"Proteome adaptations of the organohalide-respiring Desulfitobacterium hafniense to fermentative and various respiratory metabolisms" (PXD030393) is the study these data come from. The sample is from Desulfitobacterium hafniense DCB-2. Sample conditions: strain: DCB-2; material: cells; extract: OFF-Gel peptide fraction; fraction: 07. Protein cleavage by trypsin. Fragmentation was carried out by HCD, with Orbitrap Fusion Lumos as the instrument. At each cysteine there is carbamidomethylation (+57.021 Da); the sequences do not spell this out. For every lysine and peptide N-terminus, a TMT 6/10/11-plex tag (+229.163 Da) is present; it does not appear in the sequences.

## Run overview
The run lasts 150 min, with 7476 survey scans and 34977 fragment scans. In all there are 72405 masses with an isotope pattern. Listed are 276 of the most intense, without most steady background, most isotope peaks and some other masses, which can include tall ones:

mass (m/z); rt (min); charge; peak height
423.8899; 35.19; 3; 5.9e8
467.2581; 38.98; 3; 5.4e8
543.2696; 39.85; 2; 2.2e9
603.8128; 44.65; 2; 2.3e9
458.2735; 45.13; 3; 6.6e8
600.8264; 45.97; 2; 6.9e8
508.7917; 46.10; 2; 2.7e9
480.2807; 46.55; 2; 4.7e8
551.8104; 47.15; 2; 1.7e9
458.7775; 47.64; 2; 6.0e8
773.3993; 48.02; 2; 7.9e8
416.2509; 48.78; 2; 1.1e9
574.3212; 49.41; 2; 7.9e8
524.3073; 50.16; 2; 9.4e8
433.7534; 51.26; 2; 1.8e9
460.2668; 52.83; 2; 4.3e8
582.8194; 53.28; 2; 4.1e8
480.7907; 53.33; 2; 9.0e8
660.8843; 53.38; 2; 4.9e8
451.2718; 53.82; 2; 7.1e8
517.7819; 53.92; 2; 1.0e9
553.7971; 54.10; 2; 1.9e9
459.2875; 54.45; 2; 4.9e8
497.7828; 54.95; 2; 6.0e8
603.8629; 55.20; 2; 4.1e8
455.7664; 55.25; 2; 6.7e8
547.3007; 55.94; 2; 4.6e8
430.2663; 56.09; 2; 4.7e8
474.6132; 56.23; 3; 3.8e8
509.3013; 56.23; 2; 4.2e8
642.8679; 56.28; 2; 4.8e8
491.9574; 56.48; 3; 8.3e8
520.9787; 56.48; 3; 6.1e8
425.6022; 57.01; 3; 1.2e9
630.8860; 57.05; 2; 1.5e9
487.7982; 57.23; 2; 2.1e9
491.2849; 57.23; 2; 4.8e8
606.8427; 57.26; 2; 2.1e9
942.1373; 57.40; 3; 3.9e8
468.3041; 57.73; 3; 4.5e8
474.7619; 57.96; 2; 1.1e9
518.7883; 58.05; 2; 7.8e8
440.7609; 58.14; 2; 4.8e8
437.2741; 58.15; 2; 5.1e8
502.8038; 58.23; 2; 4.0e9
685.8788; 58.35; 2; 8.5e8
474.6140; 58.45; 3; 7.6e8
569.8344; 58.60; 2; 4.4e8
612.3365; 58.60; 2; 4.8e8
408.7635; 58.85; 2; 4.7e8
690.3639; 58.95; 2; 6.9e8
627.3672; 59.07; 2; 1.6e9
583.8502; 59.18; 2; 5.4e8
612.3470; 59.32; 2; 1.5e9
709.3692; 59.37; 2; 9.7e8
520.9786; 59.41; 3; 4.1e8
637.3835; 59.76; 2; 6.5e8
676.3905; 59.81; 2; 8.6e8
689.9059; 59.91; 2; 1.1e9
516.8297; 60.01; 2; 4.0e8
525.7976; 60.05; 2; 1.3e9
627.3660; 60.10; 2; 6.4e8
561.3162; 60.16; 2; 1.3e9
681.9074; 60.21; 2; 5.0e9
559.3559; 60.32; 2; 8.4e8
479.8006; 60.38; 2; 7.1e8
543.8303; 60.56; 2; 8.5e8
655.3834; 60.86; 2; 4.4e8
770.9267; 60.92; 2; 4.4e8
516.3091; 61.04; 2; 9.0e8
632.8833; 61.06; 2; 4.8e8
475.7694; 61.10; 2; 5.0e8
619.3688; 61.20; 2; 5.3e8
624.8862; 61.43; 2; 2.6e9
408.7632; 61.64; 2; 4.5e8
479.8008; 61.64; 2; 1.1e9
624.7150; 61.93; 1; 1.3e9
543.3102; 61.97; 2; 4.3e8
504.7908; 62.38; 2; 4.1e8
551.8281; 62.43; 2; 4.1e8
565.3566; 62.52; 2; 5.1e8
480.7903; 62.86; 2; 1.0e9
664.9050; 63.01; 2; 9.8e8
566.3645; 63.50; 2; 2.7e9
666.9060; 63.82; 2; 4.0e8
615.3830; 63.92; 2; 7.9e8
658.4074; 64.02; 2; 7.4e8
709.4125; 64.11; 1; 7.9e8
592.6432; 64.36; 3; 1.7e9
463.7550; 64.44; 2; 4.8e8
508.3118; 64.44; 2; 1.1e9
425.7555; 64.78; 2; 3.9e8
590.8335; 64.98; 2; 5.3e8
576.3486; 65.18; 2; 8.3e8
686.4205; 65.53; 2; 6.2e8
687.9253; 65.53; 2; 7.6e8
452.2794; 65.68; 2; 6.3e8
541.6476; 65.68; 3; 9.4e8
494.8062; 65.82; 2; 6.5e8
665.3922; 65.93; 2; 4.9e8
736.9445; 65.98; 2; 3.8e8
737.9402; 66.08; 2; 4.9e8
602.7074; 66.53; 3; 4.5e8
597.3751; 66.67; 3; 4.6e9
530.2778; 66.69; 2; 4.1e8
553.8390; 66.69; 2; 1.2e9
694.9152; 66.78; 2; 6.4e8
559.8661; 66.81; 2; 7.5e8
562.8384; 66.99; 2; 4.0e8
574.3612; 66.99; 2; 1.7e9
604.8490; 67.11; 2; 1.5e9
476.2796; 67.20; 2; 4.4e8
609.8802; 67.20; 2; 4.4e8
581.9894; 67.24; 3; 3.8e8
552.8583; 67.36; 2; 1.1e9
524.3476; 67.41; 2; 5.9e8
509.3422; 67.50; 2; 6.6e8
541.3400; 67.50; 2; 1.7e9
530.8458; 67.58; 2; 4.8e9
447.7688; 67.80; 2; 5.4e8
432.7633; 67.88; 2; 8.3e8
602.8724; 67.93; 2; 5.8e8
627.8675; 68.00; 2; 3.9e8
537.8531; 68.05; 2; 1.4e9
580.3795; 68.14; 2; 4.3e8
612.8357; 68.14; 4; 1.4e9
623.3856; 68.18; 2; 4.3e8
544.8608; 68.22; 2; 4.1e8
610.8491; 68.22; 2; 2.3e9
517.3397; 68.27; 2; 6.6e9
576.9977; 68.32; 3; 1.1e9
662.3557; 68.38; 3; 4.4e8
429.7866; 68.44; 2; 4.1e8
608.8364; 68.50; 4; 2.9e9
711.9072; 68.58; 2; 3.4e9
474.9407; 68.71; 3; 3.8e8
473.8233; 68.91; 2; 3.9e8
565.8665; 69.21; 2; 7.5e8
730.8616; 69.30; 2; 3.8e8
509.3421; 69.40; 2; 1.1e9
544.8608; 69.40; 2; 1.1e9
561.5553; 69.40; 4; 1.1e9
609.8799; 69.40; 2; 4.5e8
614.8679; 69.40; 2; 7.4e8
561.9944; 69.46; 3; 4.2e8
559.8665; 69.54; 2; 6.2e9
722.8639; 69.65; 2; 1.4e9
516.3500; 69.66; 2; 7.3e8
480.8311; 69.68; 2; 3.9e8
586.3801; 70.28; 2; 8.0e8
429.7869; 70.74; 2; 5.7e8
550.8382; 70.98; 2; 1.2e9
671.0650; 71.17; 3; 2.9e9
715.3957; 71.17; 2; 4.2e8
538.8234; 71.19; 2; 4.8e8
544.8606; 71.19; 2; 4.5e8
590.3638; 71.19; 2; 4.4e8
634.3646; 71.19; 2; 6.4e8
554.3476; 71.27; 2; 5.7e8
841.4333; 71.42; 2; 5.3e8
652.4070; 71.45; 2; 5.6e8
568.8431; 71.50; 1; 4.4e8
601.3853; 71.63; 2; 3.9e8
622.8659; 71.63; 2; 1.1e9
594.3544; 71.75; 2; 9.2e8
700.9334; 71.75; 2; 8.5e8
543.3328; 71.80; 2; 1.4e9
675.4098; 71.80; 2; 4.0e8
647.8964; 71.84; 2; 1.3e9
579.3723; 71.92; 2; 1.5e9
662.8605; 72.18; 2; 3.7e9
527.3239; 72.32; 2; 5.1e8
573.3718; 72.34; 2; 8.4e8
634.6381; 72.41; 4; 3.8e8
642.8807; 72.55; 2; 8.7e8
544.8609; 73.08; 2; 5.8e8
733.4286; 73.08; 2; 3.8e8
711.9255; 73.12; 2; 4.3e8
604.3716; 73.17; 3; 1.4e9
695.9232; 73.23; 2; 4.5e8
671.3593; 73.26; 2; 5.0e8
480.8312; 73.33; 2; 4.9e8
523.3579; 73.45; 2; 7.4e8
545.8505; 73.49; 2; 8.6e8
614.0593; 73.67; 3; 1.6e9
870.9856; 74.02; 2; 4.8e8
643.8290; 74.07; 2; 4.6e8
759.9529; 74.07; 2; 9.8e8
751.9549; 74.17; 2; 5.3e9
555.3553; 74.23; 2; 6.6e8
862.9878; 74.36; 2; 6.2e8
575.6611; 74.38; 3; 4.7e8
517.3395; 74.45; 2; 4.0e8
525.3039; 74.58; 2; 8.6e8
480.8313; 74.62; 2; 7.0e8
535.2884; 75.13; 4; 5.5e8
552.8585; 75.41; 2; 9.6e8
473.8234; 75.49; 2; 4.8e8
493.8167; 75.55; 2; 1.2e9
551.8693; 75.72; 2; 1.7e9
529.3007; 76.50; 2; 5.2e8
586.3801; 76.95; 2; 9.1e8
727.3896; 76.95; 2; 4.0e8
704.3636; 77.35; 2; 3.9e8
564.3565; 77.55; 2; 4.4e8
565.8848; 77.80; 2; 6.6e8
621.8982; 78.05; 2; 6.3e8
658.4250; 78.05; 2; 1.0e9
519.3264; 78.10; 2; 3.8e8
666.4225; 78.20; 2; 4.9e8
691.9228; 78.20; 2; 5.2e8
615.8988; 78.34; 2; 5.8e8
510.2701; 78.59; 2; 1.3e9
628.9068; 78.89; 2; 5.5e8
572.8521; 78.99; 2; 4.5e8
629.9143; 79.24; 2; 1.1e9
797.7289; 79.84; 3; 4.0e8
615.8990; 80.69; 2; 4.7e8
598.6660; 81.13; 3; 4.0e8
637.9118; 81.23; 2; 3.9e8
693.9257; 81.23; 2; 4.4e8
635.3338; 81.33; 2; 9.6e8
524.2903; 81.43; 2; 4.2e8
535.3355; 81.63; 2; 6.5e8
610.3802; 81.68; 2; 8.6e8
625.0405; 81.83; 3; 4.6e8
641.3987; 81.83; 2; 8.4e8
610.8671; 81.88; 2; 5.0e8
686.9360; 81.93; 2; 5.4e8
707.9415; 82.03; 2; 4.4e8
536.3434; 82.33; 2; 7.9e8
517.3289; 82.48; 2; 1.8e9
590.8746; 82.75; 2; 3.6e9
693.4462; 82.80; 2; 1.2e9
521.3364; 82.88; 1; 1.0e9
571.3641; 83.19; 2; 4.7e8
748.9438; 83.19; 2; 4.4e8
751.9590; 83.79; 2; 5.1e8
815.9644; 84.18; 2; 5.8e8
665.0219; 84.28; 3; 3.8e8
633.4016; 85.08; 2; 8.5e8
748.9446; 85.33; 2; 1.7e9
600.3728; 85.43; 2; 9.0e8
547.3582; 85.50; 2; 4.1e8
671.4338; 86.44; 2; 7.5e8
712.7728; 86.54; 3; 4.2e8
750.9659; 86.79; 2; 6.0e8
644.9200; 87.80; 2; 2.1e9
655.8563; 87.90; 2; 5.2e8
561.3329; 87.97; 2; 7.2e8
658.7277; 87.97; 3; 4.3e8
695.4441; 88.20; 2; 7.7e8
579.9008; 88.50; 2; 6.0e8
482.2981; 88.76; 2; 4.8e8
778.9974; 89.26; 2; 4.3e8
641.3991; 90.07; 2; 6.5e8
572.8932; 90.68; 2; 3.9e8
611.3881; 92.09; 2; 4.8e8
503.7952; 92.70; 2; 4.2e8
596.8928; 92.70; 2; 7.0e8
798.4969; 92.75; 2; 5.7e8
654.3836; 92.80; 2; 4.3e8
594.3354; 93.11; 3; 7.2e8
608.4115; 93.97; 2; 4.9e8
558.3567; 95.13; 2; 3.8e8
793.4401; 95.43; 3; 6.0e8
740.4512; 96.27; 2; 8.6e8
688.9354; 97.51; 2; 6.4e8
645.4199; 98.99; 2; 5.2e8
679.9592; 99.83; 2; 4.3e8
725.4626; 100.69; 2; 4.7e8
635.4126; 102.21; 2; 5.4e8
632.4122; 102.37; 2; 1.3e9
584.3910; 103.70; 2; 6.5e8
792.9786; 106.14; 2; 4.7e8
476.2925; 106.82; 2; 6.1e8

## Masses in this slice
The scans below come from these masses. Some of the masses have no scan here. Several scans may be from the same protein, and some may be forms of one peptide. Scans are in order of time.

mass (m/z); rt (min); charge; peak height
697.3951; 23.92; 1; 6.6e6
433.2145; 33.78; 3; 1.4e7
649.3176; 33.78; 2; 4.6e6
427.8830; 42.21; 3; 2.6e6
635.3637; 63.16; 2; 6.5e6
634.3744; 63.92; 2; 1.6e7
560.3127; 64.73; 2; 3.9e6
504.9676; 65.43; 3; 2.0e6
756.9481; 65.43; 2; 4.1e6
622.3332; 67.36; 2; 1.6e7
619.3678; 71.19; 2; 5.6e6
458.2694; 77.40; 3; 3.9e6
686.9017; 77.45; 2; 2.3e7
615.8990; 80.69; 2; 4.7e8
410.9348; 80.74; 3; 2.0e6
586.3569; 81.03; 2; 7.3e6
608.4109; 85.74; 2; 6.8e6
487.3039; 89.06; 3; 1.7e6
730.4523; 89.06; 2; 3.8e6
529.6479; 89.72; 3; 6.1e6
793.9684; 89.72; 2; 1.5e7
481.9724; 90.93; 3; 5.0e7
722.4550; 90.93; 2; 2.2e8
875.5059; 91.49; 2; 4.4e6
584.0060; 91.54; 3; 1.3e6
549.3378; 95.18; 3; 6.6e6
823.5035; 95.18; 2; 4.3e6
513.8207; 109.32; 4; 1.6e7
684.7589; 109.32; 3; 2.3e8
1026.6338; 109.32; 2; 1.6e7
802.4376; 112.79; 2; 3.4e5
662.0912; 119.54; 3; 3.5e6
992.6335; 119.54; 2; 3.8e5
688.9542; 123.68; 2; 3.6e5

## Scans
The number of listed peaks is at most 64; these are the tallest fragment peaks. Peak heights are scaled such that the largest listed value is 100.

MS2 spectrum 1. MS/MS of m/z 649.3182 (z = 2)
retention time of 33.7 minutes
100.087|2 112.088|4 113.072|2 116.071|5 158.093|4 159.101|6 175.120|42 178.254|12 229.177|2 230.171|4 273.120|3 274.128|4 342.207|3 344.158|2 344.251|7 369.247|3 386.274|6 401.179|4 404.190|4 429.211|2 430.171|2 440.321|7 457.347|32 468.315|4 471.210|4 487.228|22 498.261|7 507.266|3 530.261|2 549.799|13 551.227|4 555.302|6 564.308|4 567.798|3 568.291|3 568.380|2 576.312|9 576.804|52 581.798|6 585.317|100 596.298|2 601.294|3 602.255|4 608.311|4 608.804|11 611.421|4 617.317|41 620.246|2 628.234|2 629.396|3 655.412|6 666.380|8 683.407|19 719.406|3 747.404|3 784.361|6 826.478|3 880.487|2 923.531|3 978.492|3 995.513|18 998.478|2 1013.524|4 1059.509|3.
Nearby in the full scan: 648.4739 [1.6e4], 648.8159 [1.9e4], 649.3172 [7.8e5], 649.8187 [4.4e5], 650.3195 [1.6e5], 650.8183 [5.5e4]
First choice: RVM(ox)DM(ox)NDR 0.98
Protein: Formate--tetrahydrofolate ligase 1 (fhs1, Q251P8)
Labelled peaks:
175.120  y1
404.190  y3
551.227  y4
386.274  b1
747.404  b4
158.093  y1-17
273.120  y2-17
487.228  y4-64
602.255  y5-64
468.315  b2-17
568.380  b3-64
683.407  b4-64
1059.509  b7-64
457.347  a2
719.406  a4
617.317  parent-64^2
112.088  immonium R-17
230.171  cleaved tag

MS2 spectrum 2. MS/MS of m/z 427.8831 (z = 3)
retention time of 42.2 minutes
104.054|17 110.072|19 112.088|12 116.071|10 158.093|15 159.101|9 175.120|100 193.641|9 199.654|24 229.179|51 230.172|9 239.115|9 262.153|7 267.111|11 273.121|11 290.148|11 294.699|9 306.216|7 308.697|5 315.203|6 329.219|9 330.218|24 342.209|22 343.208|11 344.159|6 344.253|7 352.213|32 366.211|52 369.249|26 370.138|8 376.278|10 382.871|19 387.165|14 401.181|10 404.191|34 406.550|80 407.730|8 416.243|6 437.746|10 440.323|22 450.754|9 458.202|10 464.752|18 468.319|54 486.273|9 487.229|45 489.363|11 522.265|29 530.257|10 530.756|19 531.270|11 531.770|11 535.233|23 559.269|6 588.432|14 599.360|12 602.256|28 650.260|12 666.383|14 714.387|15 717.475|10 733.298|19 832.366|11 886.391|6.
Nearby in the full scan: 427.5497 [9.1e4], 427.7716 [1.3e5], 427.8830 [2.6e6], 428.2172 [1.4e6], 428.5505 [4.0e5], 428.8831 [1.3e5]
Compared with scan 1, the neutral mass is about 15.99 Da lighter. Shared peaks include that scan's y1 and y3. Moved by the same mass: scan 1's y4 to 535.233.
First choice: RVM(ox)DMNDR 0.60; or RVMDM(ox)NDR 0.40
Protein: Formate--tetrahydrofolate ligase 1 (fhs1, Q251P8)
Labelled peaks, taking the likeliest candidate:
175.120  y1
290.148  y2
404.191  y3
535.233  y4
650.260  y5
193.641  b1^2
158.093  y1-17
273.121  y2-17
387.165  y3-17
733.298  y6-64
832.366  y7-64
468.319  b2-17
406.550  parent-64^3
104.054  immonium M
112.088  immonium R-17
230.172  cleaved tag

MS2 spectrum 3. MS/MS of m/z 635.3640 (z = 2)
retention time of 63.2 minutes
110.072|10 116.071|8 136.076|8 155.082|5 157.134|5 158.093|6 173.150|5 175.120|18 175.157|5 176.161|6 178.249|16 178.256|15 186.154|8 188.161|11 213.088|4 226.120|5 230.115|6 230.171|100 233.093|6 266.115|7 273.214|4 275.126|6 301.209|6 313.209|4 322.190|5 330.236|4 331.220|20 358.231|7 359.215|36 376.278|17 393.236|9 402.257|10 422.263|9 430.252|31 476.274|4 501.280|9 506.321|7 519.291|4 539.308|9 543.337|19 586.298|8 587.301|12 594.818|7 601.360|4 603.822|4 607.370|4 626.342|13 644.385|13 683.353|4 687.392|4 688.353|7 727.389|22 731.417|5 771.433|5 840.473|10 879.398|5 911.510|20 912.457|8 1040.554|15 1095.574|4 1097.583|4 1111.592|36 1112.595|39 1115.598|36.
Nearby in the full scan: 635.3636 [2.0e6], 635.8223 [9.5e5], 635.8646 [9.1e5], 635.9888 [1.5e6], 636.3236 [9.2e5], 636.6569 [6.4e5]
First choice: EALTSM(diox)K 0.90
Protein: Formate--tetrahydrofolate ligase 1 (fhs1, Q251P8)
Labelled peaks:
376.278  y1
539.308  y2
626.342  y3
727.389  y4
840.473  y5
911.510  y6
359.215  b1
430.252  b2
543.337  b3
644.385  b4
731.417  b5
331.220  a1
402.257  a2
230.171  cleaved tag

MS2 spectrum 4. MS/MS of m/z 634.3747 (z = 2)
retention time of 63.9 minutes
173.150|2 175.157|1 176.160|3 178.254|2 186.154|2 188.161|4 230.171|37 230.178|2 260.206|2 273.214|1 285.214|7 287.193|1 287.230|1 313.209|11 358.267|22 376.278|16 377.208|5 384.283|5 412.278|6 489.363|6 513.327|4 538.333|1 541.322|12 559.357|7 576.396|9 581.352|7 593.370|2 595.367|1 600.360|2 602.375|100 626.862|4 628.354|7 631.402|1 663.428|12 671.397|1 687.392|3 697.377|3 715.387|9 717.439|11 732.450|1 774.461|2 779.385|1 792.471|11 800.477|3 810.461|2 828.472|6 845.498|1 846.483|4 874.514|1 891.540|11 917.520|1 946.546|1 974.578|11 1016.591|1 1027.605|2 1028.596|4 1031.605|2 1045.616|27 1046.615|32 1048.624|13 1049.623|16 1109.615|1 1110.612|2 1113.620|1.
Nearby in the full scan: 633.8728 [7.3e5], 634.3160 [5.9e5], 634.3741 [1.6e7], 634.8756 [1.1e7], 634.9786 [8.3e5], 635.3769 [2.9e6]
First choice: M(ox)VESSLK 0.99
Protein: Binding-protein-dependent transport systems inner membrane component (Dhaf_1486, B8FP13)
Labelled peaks:
376.278  y1
489.363  y2
576.396  y3
663.428  y4
792.471  y5
891.540  y6
377.208  b1
779.385  b5
358.267  y1-18
774.461  y5-18
874.514  y6-17
412.278  b2-64
541.322  b3-64
628.354  b4-64
715.387  b5-64
828.472  b6-64
602.375  parent-64^2
230.171  cleaved tag

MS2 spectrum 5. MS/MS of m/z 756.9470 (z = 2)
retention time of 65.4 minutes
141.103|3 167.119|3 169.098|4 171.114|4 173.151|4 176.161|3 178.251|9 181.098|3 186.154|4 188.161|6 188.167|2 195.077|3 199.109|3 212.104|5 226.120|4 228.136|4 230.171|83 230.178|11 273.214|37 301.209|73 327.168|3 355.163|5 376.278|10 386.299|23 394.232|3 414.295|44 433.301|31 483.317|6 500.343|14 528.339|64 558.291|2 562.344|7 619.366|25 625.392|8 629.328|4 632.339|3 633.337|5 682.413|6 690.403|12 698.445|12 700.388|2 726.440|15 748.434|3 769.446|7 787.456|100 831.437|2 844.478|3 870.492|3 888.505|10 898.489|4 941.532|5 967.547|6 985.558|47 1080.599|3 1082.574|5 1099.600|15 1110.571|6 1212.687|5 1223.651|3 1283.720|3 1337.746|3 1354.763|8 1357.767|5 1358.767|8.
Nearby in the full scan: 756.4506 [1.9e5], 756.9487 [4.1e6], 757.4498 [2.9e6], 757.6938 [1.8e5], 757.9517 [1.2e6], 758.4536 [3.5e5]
First choice: AINPTPAGEGK 0.99
Protein: Formate--tetrahydrofolate ligase 1 (fhs1, Q251P8) (or a close relative)
Labelled peaks:
376.278  y1
433.301  y2
562.344  y3
619.366  y4
690.403  y5
787.456  y6
394.232  y6^2
888.505  y7
985.558  y8
1099.600  y9
1212.687  y10
301.209  b1
414.295  b2
528.339  b3
625.392  b4
726.440  b5
1080.599  b9
769.446  y6-18
870.492  y7-18
967.547  y8-18
1082.574  y9-17
273.214  a1
386.299  a2
500.343  a3
698.445  a5
748.434  parent-17^2
141.103  PA-28 internal
169.098  PA internal
171.114  PT-28 internal
181.098  PT-18 internal
199.109  PT internal
212.104  NP internal
226.120  PAG internal
228.136  IN internal
327.168  TPAG internal
355.163  PAGE internal
230.171  cleaved tag

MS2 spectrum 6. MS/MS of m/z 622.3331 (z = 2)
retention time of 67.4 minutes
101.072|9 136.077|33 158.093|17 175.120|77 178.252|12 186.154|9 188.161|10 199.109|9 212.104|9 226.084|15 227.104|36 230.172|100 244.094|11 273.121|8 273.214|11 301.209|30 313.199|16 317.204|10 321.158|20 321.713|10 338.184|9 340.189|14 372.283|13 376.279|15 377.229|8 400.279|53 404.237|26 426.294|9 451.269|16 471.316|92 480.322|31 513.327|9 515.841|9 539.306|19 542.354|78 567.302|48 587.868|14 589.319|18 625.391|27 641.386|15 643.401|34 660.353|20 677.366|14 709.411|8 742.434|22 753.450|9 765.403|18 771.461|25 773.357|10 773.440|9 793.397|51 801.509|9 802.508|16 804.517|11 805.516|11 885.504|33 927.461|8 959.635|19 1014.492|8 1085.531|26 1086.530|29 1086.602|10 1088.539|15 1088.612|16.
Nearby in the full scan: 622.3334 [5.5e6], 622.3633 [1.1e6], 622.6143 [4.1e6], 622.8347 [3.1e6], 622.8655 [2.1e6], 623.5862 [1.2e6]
First choice: SSYPEIYR 0.99
Protein: AAA ATPase (Dhaf_2042, B8FRU1)
Labelled peaks:
175.120  y1
338.184  y2
451.269  y3
677.366  y5
927.461  y7
317.204  b1
404.237  b2
567.302  b3
793.397  b5
158.093  y1-17
321.158  y2-17
539.306  a3
765.403  a5
340.189  PEI internal
136.077  immonium Y
230.172  cleaved tag

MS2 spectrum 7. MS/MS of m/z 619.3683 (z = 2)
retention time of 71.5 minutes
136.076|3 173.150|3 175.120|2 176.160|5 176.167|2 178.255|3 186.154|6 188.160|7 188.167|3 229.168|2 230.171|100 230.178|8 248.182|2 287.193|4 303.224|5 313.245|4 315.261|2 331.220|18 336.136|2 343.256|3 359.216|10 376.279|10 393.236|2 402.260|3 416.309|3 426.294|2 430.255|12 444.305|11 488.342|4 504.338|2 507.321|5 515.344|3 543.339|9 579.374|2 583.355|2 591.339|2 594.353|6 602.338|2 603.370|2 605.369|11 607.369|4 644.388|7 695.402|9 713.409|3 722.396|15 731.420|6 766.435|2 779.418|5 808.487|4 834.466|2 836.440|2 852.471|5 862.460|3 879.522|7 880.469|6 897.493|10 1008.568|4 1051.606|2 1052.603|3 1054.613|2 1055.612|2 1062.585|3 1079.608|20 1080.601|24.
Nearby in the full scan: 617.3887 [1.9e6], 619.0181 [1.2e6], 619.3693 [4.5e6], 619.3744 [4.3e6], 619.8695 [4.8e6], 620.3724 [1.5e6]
Relative to scan 3, this peptide measures about 31.99 Da lighter. Shared peaks include scan 3's b1, b2, b3, b4, b5 and y1. Shifted by that mass: scan 3's y2 to 507.321, y3 to 594.353, y4 to 695.402, y5 to 808.487, y6 to 879.522.
First choice: EALTSMK 0.99
Protein: Formate--tetrahydrofolate ligase 1 (fhs1, Q251P8)
Labelled peaks:
376.279  y1
507.321  y2
594.353  y3
695.402  y4
808.487  y5
879.522  y6
359.216  b1
430.255  b2
543.339  b3
644.388  b4
731.420  b5
862.460  b6
713.409  b5-18
331.220  a1
402.260  a2
515.344  a3
834.466  a6
230.171  cleaved tag

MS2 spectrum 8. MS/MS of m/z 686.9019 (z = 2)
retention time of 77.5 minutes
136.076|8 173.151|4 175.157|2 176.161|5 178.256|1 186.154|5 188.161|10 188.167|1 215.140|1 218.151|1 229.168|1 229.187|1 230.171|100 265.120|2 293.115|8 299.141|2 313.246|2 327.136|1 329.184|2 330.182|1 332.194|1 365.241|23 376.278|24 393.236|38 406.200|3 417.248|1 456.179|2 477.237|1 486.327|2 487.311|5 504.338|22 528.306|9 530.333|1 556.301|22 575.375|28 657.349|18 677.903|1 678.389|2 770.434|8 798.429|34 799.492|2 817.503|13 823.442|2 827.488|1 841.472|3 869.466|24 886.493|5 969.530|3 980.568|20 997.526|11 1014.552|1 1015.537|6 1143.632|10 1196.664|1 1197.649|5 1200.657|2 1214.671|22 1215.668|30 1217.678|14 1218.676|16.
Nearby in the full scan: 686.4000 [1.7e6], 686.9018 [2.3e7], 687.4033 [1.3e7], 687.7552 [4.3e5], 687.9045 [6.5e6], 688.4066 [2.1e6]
First choice: YYELAQK 0.98
Protein: O-acetylhomoserine/O-acetylserine sulfhydrylase (Dhaf_1146, B8G0Z0)
Labelled peaks:
376.278  y1
504.338  y2
575.375  y3
817.503  y5
980.568  y6
393.236  b1
556.301  b2
798.429  b4
869.466  b5
997.526  b6
486.327  y2-18
487.311  y2-17
799.492  y5-18
365.241  a1
528.306  a2
657.349  a3
770.434  a4
841.472  a5
969.530  a6
677.903  parent-18^2
678.389  parent-17^2
265.120  YE-28 internal
293.115  YE internal
406.200  YEL internal
477.237  YELA internal
136.076  immonium Y
230.171  cleaved tag

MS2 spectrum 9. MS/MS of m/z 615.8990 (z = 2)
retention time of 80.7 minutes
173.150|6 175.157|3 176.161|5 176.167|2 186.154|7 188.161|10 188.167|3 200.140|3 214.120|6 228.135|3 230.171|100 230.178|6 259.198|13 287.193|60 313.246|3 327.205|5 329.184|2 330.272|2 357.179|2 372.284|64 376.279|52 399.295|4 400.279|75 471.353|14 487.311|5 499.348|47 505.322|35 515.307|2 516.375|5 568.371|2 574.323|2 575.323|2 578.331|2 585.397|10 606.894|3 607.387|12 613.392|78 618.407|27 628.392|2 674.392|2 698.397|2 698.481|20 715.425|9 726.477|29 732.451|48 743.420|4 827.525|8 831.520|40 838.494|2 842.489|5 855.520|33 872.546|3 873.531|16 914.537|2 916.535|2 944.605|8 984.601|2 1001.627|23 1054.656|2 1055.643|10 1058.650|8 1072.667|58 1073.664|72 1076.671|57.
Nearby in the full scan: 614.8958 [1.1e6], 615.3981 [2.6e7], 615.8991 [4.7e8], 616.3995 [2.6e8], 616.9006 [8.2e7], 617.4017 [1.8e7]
First choice: GIVNLEK 0.99
Protein: Formate--tetrahydrofolate ligase 1 (fhs1, Q251P8)
Labelled peaks:
376.279  y1
505.322  y2
618.407  y3
732.451  y4
831.520  y5
944.605  y6
287.193  b1
400.279  b2
499.348  b3
613.392  b4
726.477  b5
855.520  b6
487.311  y2-18
715.425  y4-17
838.494  b6-17
259.198  a1
372.284  a2
471.353  a3
585.397  a4
698.481  a5
827.525  a6
606.894  parent-18^2
607.387  parent-17^2
200.140  NL-28 internal
214.120  VN internal
228.135  NL internal
327.205  IVN internal
357.179  NLE internal
230.171  cleaved tag

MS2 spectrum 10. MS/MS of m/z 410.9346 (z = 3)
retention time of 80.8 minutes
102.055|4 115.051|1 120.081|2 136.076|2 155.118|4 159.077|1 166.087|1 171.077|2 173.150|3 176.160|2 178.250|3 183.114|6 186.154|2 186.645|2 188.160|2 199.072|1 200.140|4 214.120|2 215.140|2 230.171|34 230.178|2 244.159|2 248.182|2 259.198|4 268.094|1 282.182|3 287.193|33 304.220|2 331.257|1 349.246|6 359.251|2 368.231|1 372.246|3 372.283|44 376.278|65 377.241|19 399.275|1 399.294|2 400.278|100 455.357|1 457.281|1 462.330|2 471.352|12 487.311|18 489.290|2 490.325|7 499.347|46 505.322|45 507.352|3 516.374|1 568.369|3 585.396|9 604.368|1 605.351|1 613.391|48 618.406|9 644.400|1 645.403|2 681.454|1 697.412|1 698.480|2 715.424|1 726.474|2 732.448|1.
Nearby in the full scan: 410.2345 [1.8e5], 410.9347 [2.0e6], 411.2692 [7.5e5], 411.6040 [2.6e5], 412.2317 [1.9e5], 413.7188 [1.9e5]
The same neutral mass as scan 9, at another charge and at about the same time. Recurring here: scan 9's b2, b3, b4, b5, y1, y2, y3 and y4.
First choice: GIVNLEK 0.98
Protein: Formate--tetrahydrofolate ligase 1 (fhs1, Q251P8)
Labelled peaks:
376.278  y1
505.322  y2
618.406  y3
732.448  y4
287.193  b1
400.278  b2
499.347  b3
613.391  b4
726.474  b5
359.251  y1-17
487.311  y2-18
244.159  y2-18^2
715.424  y4-17
259.198  a1
372.283  a2
471.352  a3
585.396  a4
698.480  a5
214.120  VN internal
102.055  immonium E
230.171  cleaved tag

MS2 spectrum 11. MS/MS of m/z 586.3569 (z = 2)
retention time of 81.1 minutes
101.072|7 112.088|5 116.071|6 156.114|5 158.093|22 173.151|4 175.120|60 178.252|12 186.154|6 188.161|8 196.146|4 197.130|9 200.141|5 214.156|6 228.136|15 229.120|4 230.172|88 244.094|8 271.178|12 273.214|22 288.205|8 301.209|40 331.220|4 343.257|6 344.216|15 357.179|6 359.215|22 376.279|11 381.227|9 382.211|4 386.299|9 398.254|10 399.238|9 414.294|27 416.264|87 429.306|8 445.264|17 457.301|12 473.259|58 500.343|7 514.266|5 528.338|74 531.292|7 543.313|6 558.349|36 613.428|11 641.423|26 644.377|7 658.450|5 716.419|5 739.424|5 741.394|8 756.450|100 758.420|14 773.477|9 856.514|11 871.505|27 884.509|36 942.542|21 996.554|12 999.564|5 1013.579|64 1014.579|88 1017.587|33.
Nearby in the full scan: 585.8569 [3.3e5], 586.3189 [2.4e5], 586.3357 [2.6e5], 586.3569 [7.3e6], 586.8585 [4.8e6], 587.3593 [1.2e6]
First choice: ALNLDQIR 0.99
Protein: Arsenate reductase and related (Dhaf_2937, B8FYN7)
Labelled peaks:
175.120  y1
288.205  y2
416.264  y3
531.292  y4
644.377  y5
758.420  y6
871.505  y7
301.209  b1
414.294  b2
528.338  b3
641.423  b4
756.450  b5
884.509  b6
158.093  y1-17
271.178  y2-17
398.254  y3-18
399.238  y3-17
514.266  y4-17
741.394  y6-17
739.424  b5-17
273.214  a1
386.299  a2
500.343  a3
613.428  a4
856.514  a6
200.141  LN-28 internal
228.136  LN internal
229.120  LD internal
244.094  DQ internal
357.179  LDQ internal
101.072  immonium Q
112.088  immonium R-17
230.172  cleaved tag

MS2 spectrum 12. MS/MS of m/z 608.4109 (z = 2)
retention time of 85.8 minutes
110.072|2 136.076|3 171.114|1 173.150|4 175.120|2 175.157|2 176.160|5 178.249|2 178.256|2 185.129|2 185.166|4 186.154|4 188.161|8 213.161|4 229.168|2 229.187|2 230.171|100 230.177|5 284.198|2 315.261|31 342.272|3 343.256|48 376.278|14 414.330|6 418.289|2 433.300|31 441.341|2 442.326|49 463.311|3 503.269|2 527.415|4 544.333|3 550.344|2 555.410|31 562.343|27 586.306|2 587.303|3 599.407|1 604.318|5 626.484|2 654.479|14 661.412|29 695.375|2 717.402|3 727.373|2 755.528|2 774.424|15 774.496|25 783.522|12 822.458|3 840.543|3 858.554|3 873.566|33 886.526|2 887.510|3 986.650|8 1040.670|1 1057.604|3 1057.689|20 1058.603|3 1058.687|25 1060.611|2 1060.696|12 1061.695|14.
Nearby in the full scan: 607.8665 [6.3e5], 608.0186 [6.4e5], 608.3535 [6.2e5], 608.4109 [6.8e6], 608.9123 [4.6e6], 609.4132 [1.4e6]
First choice: IVIVEGK 0.99
Protein: Nitroreductase (Dhaf_1845, B8FQJ6)
Labelled peaks:
376.278  y1
433.300  y2
562.343  y3
661.412  y4
774.496  y5
873.566  y6
343.256  b1
442.326  b2
555.410  b3
654.479  b4
783.522  b5
840.543  b6
544.333  y3-18
315.261  a1
414.330  a2
527.415  a3
626.484  a4
755.528  a5
599.407  parent-18^2
185.166  VI-28 internal
213.161  VI internal
230.171  cleaved tag

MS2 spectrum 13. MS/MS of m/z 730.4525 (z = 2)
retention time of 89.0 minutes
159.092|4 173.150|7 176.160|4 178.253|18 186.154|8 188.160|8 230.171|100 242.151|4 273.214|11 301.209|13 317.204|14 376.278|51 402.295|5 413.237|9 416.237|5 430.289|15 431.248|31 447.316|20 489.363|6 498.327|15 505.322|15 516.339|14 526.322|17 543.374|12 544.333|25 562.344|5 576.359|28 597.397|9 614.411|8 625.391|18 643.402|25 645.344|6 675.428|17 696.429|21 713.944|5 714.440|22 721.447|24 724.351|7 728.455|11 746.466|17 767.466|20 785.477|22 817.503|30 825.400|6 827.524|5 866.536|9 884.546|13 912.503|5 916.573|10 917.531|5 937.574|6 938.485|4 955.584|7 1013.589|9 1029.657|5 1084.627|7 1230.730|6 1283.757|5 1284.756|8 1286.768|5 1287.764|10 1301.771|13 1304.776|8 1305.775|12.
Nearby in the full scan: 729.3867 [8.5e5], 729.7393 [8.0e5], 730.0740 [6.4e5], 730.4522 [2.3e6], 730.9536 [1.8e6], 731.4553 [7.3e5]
First choice: SLLANVADAK 0.99
Protein: O-acetylhomoserine/O-acetylserine sulfhydrylase (Dhaf_1146, B8G0Z0)
Labelled peaks:
376.278  y1
447.316  y2
562.344  y3
917.531  y7
317.204  b1
430.289  b2
543.374  b3
614.411  b4
728.455  b5
827.524  b6
1013.589  b8
1084.627  b9
544.333  y3-18
714.440  y5-18
402.295  a2
721.447  parent-18^2
230.171  cleaved tag

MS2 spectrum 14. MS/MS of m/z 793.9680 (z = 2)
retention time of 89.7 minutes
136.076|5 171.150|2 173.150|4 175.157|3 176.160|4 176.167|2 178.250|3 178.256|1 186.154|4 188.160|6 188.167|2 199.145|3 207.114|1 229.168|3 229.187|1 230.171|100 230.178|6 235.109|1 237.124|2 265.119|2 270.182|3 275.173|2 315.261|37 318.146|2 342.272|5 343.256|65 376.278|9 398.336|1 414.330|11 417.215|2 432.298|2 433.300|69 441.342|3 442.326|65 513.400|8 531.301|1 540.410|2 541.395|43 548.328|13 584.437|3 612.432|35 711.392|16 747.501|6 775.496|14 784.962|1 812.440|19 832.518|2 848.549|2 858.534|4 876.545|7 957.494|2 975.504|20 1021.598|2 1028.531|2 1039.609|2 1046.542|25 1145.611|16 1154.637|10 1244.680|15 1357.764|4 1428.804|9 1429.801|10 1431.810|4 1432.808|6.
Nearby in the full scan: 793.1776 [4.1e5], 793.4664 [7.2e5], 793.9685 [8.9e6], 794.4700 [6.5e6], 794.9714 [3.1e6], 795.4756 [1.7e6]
First choice: IVVAYTYDGK 0.99
Protein: Formate--tetrahydrofolate ligase 1 (fhs1, Q251P8)
Labelled peaks:
376.278  y1
433.300  y2
548.328  y3
711.392  y4
812.440  y5
975.504  y6
1046.542  y7
1145.611  y8
1244.680  y9
343.256  b1
442.326  b2
541.395  b3
612.432  b4
775.496  b5
876.545  b6
1039.609  b7
1154.637  b8
531.301  y3-17
957.494  y6-18
1028.531  y7-18
858.534  b6-18
1021.598  b7-18
315.261  a1
414.330  a2
513.400  a3
584.437  a4
747.501  a5
848.549  a6
784.962  parent-18^2
171.150  VV-28 internal
199.145  VV internal
207.114  AY-28 internal
235.109  AY internal
237.124  YT-28 internal
265.119  YT internal
270.182  VVA internal
136.076  immonium Y
230.171  cleaved tag

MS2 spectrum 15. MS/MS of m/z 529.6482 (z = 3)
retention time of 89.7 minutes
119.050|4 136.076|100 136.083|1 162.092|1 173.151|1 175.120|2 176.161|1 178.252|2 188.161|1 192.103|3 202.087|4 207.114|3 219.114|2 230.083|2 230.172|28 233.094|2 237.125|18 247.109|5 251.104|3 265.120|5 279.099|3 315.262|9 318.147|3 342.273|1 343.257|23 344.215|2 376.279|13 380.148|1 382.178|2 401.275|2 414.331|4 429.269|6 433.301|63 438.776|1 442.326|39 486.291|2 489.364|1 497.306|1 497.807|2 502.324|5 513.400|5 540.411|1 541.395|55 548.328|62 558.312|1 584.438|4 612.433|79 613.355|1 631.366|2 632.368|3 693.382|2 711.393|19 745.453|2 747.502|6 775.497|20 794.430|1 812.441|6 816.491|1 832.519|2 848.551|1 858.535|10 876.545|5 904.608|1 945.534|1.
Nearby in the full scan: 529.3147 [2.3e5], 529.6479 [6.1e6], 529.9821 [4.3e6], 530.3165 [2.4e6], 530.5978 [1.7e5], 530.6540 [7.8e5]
Same neutral mass as scan 14, in a different charge state and at about the same time. The peaks in common include that scan's b4, b5, b6, y1, y2, y3, y4 and y5.
First choice: IVVAYTYDGK 0.99
Protein: Formate--tetrahydrofolate ligase 1 (fhs1, Q251P8)
Labelled peaks:
376.279  y1
433.301  y2
548.328  y3
711.393  y4
812.441  y5
343.257  b1
442.326  b2
541.395  b3
612.433  b4
775.497  b5
876.545  b6
693.382  y4-18
794.430  y5-18
858.535  b6-18
315.262  a1
414.331  a2
513.400  a3
584.438  a4
747.502  a5
848.551  a6
237.125  YT-28 internal
247.109  YT-18 internal
251.104  YD-28 internal
265.120  YT internal
279.099  YD internal
380.148  TYD internal
136.076  immonium Y
230.172  cleaved tag

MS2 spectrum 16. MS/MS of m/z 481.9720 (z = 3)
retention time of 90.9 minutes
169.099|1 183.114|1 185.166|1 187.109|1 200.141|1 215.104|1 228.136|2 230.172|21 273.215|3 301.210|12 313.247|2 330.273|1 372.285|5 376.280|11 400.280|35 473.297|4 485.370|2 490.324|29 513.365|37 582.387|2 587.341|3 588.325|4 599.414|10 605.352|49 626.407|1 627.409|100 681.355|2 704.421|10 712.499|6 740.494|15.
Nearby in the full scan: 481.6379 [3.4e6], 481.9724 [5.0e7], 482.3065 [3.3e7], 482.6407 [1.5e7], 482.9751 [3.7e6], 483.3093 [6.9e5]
First choice: AVLNIVDNK 0.99
Protein: Formate--tetrahydrofolate ligase 1 (fhs1, Q251P8)
Labelled peaks:
376.280  y1
490.324  y2
605.352  y3
704.421  y4
301.210  b1
400.280  b2
513.365  b3
627.409  b4
740.494  b5
473.297  y2-17
587.341  y3-18
588.325  y3-17
273.215  a1
372.285  a2
485.370  a3
599.414  a4
712.499  a5
187.109  VD-28 internal
200.141  LN-28 internal
215.104  VD internal
228.136  LN internal
230.172  cleaved tag

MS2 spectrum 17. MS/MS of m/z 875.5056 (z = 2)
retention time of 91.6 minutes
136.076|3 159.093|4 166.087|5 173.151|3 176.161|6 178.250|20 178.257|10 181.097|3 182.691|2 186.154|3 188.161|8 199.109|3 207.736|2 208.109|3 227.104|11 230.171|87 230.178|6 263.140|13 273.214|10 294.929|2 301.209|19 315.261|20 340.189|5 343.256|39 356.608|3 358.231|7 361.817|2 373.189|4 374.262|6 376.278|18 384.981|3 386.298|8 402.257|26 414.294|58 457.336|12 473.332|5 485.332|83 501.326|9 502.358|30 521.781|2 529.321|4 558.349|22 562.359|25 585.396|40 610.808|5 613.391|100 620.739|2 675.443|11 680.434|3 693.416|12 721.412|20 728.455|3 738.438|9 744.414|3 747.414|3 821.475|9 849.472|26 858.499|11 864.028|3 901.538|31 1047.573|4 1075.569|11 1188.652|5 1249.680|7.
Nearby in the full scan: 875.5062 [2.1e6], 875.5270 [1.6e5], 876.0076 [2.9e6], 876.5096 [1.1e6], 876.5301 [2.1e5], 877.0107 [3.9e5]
First choice: ATVGYQPEIWK 0.99
Protein: Arsenate reductase and related (Dhaf_2937, B8FYN7)
Labelled peaks:
376.278  y1
562.359  y2
675.443  y3
901.538  y5
1249.680  y8
301.209  b1
402.257  b2
501.326  b3
558.349  b4
721.412  b5
849.472  b6
1075.569  b8
1188.652  b9
273.214  a1
374.262  a2
473.332  a3
693.416  a5
821.475  a6
1047.573  a8
340.189  PEI internal
136.076  immonium Y
159.093  immonium W
230.171  cleaved tag

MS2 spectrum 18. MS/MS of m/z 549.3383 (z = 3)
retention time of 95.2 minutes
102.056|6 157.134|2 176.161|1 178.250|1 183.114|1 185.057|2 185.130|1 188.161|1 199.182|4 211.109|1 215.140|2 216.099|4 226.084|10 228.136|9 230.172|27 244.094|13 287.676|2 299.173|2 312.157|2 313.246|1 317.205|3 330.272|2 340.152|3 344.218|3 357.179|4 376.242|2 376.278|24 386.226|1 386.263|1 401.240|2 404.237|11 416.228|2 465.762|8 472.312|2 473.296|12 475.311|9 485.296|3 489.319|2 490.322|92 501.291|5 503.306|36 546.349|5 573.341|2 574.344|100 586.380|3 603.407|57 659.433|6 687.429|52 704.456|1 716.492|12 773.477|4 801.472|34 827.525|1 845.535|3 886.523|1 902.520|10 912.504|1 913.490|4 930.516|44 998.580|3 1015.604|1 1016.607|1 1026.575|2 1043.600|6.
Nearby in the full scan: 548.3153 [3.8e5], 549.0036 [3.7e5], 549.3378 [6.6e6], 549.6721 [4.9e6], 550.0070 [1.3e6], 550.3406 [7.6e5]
First choice: SSVALNELINK 0.99
Protein: Arsenate reductase and related (Dhaf_2937, B8FYN7)
Labelled peaks:
376.278  y1
490.322  y2
603.407  y3
716.492  y4
845.535  y5
317.205  b1
404.237  b2
503.306  b3
574.344  b4
687.429  b5
801.472  b6
930.516  b7
1043.600  b8
472.312  y2-18
473.296  y2-17
586.380  y3-17
827.525  y5-18
386.226  b2-18
485.296  b3-18
912.504  b7-18
913.490  b7-17
1026.575  b8-17
376.242  a2
475.311  a3
546.349  a4
659.433  a5
773.477  a6
902.520  a7
1015.604  a8
157.134  AL-28 internal
185.130  AL internal
216.099  NE-28 internal
226.084  NE-18 internal
228.136  LN internal
244.094  NE internal
299.173  ALN internal
357.179  LNE internal
102.056  immonium E
230.172  cleaved tag
1016.607  a8 13C

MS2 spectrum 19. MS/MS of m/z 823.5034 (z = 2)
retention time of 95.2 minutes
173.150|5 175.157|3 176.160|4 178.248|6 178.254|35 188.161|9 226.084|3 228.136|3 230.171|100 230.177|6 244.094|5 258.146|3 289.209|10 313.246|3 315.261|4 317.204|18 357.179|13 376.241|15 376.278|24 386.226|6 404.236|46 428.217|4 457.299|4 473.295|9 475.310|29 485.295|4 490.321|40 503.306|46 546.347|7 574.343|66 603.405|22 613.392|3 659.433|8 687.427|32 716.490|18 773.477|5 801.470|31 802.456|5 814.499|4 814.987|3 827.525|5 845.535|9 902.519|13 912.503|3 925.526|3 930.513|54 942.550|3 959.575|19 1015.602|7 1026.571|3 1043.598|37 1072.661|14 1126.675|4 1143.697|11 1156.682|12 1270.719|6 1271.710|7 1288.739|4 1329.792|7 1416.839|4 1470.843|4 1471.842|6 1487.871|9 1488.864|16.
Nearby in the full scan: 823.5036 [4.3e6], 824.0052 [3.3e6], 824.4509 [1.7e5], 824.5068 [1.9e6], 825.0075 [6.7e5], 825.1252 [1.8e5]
The same neutral mass as scan 18, in a different charge state and at about the same time. Shared peaks include scan 18's b6, b7, b8, y1, y2, y3, y4 and y5.
First choice: SSVALNELINK 0.99
Protein: Arsenate reductase and related (Dhaf_2937, B8FYN7)
Labelled peaks:
376.278  y1
490.321  y2
603.405  y3
716.490  y4
845.535  y5
959.575  y6
1072.661  y7
1143.697  y8
1329.792  y10
317.204  b1
404.236  b2
503.306  b3
574.343  b4
687.427  b5
801.470  b6
930.513  b7
1043.598  b8
1156.682  b9
1270.719  b10
473.295  y2-17
827.525  y5-18
942.550  y6-17
1126.675  y8-17
386.226  b2-18
485.295  b3-18
912.503  b7-18
1026.571  b8-17
289.209  a1
376.241  a2
475.310  a3
546.347  a4
659.433  a5
773.477  a6
902.519  a7
1015.602  a8
814.499  parent-18^2
814.987  parent-17^2
226.084  NE-18 internal
228.136  LN internal
244.094  NE internal
258.146  SVA internal
357.179  LNE internal
428.217  ALNE internal
230.171  cleaved tag

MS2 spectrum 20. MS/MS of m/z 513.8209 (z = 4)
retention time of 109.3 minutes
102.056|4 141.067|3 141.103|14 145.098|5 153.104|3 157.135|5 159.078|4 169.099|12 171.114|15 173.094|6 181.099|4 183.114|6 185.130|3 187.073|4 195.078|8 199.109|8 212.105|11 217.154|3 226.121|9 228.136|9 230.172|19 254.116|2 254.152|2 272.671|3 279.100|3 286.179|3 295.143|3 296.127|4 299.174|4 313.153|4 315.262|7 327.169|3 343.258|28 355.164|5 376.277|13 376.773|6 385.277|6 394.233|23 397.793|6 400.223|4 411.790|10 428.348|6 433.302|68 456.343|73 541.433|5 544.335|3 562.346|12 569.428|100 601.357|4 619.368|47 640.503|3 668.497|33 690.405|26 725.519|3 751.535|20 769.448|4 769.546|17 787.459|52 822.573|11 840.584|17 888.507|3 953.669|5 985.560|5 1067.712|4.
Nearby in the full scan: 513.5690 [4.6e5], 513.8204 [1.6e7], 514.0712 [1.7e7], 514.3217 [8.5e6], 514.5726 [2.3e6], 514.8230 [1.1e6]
Relative to scan 5, the neutral mass is about 539.38 Da heavier. Shared peaks include scan 5's y2, y3, y4, y5, y6, y6^2, y7 and y8. Shifted by that mass: that scan's b1 to 840.584 (b6 here), b2 to 953.669 (b7 here), b3 to 1067.712 (b8 here).
First choice: LILVTAINPTPAGEGK 0.99
Protein: Formate--tetrahydrofolate ligase 1 (fhs1, Q251P8) (or a close relative)
Labelled peaks:
376.277  y1
433.302  y2
217.154  y2^2
562.346  y3
619.368  y4
690.405  y5
787.459  y6
394.233  y6^2
888.507  y7
985.560  y8
343.258  b1
456.343  b2
569.428  b3
668.497  b4
769.546  b5
840.584  b6
953.669  b7
1067.712  b8
544.335  y3-18
272.671  y3-18^2
601.357  y4-18
769.448  y6-18
751.535  b5-18
822.573  b6-18
315.262  a1
428.348  a2
541.433  a3
640.503  a4
141.103  PA-28 internal
145.098  TA-28 internal
157.135  AI-28 internal
159.078  GE-28 internal
169.099  PA internal
171.114  PT-28 internal
173.094  TA internal
181.099  PT-18 internal
185.130  AI internal
187.073  GE internal
199.109  PT internal
212.105  NP internal
226.121  PAG internal
228.136  IN internal
286.179  TAI internal
295.143  NPT-18 internal
299.174  AIN internal
313.153  NPT internal
327.169  TPAG internal
355.164  PAGE internal
400.223  TAIN internal
102.056  immonium E
230.172  cleaved tag

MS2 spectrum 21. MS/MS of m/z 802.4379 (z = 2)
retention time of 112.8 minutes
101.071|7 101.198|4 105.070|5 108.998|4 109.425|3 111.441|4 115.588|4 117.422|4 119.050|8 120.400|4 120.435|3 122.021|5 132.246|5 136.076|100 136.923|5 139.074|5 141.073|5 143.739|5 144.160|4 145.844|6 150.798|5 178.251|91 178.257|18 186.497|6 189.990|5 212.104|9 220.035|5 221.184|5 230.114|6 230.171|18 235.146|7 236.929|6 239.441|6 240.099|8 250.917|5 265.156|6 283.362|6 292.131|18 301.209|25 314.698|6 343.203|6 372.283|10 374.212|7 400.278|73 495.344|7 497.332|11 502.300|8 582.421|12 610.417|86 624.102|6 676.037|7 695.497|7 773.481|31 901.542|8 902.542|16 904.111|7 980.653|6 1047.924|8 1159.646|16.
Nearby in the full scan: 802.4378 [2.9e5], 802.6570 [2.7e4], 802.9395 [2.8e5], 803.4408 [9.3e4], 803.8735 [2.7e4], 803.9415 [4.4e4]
First choice: AVPIYQTSSYVF 0.99
Protein: O-acetylhomoserine/O-acetylserine sulfhydrylase (Dhaf_1146, B8G0Z0)
Labelled peaks:
265.156  y2
301.209  b1
400.278  b2
497.332  b3
610.417  b4
773.481  b5
901.542  b6
372.283  a2
582.421  a4
212.104  QT-18 internal
230.114  QT internal
292.131  YQ internal
374.212  PIY internal
101.071  immonium Q
136.076  immonium Y
230.171  cleaved tag

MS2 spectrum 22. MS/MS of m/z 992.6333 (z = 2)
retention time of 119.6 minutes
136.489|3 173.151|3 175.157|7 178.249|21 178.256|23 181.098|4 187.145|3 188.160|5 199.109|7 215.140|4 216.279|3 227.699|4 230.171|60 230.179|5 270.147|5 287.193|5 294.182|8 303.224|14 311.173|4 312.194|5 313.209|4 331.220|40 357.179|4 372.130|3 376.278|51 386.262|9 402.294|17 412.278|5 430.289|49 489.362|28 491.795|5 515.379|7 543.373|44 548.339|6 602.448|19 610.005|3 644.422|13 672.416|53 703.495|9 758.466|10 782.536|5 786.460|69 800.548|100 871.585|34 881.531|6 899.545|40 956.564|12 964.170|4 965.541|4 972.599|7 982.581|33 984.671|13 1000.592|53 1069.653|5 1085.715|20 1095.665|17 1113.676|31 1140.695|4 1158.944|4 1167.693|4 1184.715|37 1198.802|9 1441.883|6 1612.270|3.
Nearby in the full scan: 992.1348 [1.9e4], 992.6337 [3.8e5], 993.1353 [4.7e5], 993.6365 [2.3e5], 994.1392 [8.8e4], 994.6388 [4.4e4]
First choice: TVLENLTLAPTLIK 0.99
Protein: ABC transporter related (Dhaf_1042, B8FZM8)
Labelled peaks:
376.278  y1
489.362  y2
602.448  y3
703.495  y4
800.548  y5
871.585  y6
984.671  y7
1085.715  y8
1198.802  y9
1441.883  y11
331.220  b1
430.289  b2
543.373  b3
672.416  b4
786.460  b5
899.545  b6
1000.592  b7
1113.676  b8
1184.715  b9
782.536  y5-18
412.278  b2-18
881.531  b6-18
982.581  b7-18
1095.665  b8-18
1167.693  b9-17
303.224  a1
402.294  a2
515.379  a3
644.422  a4
758.466  a5
972.599  a7
181.098  PT-18 internal
187.145  LT-28 internal
199.109  PT internal
215.140  LT internal
270.147  APT internal
294.182  PTL-18 internal
312.194  PTL internal
357.179  LEN internal
230.171  cleaved tag

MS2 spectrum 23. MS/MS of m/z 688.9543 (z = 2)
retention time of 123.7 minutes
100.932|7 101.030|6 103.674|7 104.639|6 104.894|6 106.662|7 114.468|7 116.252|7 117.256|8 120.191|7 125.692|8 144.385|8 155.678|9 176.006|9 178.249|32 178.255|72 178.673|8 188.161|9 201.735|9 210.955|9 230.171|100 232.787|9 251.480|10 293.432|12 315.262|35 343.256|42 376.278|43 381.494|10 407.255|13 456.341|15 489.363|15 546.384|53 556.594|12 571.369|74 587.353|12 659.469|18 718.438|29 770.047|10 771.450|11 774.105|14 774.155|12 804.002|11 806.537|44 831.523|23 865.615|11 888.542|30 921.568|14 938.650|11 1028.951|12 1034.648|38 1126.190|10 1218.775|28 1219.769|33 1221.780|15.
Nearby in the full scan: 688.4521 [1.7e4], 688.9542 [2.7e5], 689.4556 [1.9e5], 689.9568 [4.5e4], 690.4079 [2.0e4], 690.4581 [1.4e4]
First choice: ILDFLGIK 0.99
Protein: Nitroreductase (Dhaf_1845, B8FQJ6)
Labelled peaks:
376.278  y1
489.363  y2
546.384  y3
659.469  y4
806.537  y5
921.568  y6
1034.648  y7
343.256  b1
456.341  b2
571.369  b3
718.438  b4
831.523  b5
888.542  b6
315.262  a1
230.171  cleaved tag

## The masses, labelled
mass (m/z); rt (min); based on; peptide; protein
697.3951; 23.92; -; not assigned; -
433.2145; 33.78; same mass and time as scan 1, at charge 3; RVM(ox)DM(ox)NDR; fhs1
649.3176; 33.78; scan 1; RVM(ox)DM(ox)NDR; fhs1
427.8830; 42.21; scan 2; RVM(ox)DMNDR (site uncertain); fhs1
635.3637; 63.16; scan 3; EALTSM(diox)K; fhs1
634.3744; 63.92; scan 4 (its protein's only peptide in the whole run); M(ox)VESSLK; Binding-protein-dependent transport systems inner membrane component (B8FP13) (rests on one peptide)
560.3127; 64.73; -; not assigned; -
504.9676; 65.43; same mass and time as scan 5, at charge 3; AINPTPAGEGK; fhs1 (or a close relative)
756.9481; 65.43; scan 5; AINPTPAGEGK; fhs1 (or a close relative)
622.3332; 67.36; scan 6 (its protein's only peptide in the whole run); SSYPEIYR; AAA ATPase (B8FRU1) (rests on one peptide)
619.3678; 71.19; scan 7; EALTSMK; fhs1
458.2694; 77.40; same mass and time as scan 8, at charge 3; YYELAQK; O-acetylhomoserine/O-acetylserine sulfhydrylase (B8G0Z0)
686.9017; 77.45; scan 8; YYELAQK; O-acetylhomoserine/O-acetylserine sulfhydrylase (B8G0Z0)
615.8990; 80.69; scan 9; GIVNLEK; fhs1
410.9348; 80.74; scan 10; GIVNLEK; fhs1
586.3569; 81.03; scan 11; ALNLDQIR; Arsenate reductase and related (B8FYN7)
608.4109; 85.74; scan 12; IVIVEGK; Nitroreductase (B8FQJ6)
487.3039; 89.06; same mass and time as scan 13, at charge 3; SLLANVADAK; O-acetylhomoserine/O-acetylserine sulfhydrylase (B8G0Z0)
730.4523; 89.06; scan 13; SLLANVADAK; O-acetylhomoserine/O-acetylserine sulfhydrylase (B8G0Z0)
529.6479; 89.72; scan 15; IVVAYTYDGK; fhs1
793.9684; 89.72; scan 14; IVVAYTYDGK; fhs1
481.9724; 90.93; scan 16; AVLNIVDNK; fhs1
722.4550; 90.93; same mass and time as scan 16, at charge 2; AVLNIVDNK; fhs1
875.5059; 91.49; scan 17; ATVGYQPEIWK; Arsenate reductase and related (B8FYN7)
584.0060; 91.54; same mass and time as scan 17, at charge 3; ATVGYQPEIWK; Arsenate reductase and related (B8FYN7)
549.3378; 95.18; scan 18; SSVALNELINK; Arsenate reductase and related (B8FYN7)
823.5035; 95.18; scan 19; SSVALNELINK; Arsenate reductase and related (B8FYN7)
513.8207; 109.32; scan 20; LILVTAINPTPAGEGK; fhs1 (or a close relative)
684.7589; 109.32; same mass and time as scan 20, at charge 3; LILVTAINPTPAGEGK; fhs1 (or a close relative)
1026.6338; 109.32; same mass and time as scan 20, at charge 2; LILVTAINPTPAGEGK; fhs1 (or a close relative)
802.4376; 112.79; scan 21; AVPIYQTSSYVF; O-acetylhomoserine/O-acetylserine sulfhydrylase (B8G0Z0)
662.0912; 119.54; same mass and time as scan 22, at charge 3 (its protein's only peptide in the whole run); TVLENLTLAPTLIK; ABC transporter related (B8FZM8) (rests on one peptide)
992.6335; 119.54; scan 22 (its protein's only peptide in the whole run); TVLENLTLAPTLIK; ABC transporter related (B8FZM8) (rests on one peptide)
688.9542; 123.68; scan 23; ILDFLGIK; Nitroreductase (B8FQJ6)

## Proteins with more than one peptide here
- Scans 1, 2, 3, 5, 7, 9, 10, 14, 15, 16 and 20: 7 peptides of Formate--tetrahydrofolate ligase 1 (fhs1, Q251P8). These scans cover residues 56-71, 165-172, 222-231, 356-362, 422-430 and 466-472 of its 556 residues. 2 of the peptides could also come from a close relative.
- Scans 8, 13 and 21: 3 peptides of O-acetylhomoserine/O-acetylserine sulfhydrylase (Dhaf_1146, B8G0Z0). These scans cover residues 27-38, 328-334 and 366-375 of its 429 residues.
- Scans 11, 17, 18 and 19: 3 peptides of Arsenate reductase and related (Dhaf_2937, B8FYN7). These scans cover residues 48-58, 65-72 and 99-109 of its 112 residues.
- Scans 12 and 23: 2 peptides of Nitroreductase (Dhaf_1845, B8FQJ6). These scans cover residues 29-35 and 239-246 of its 278 residues.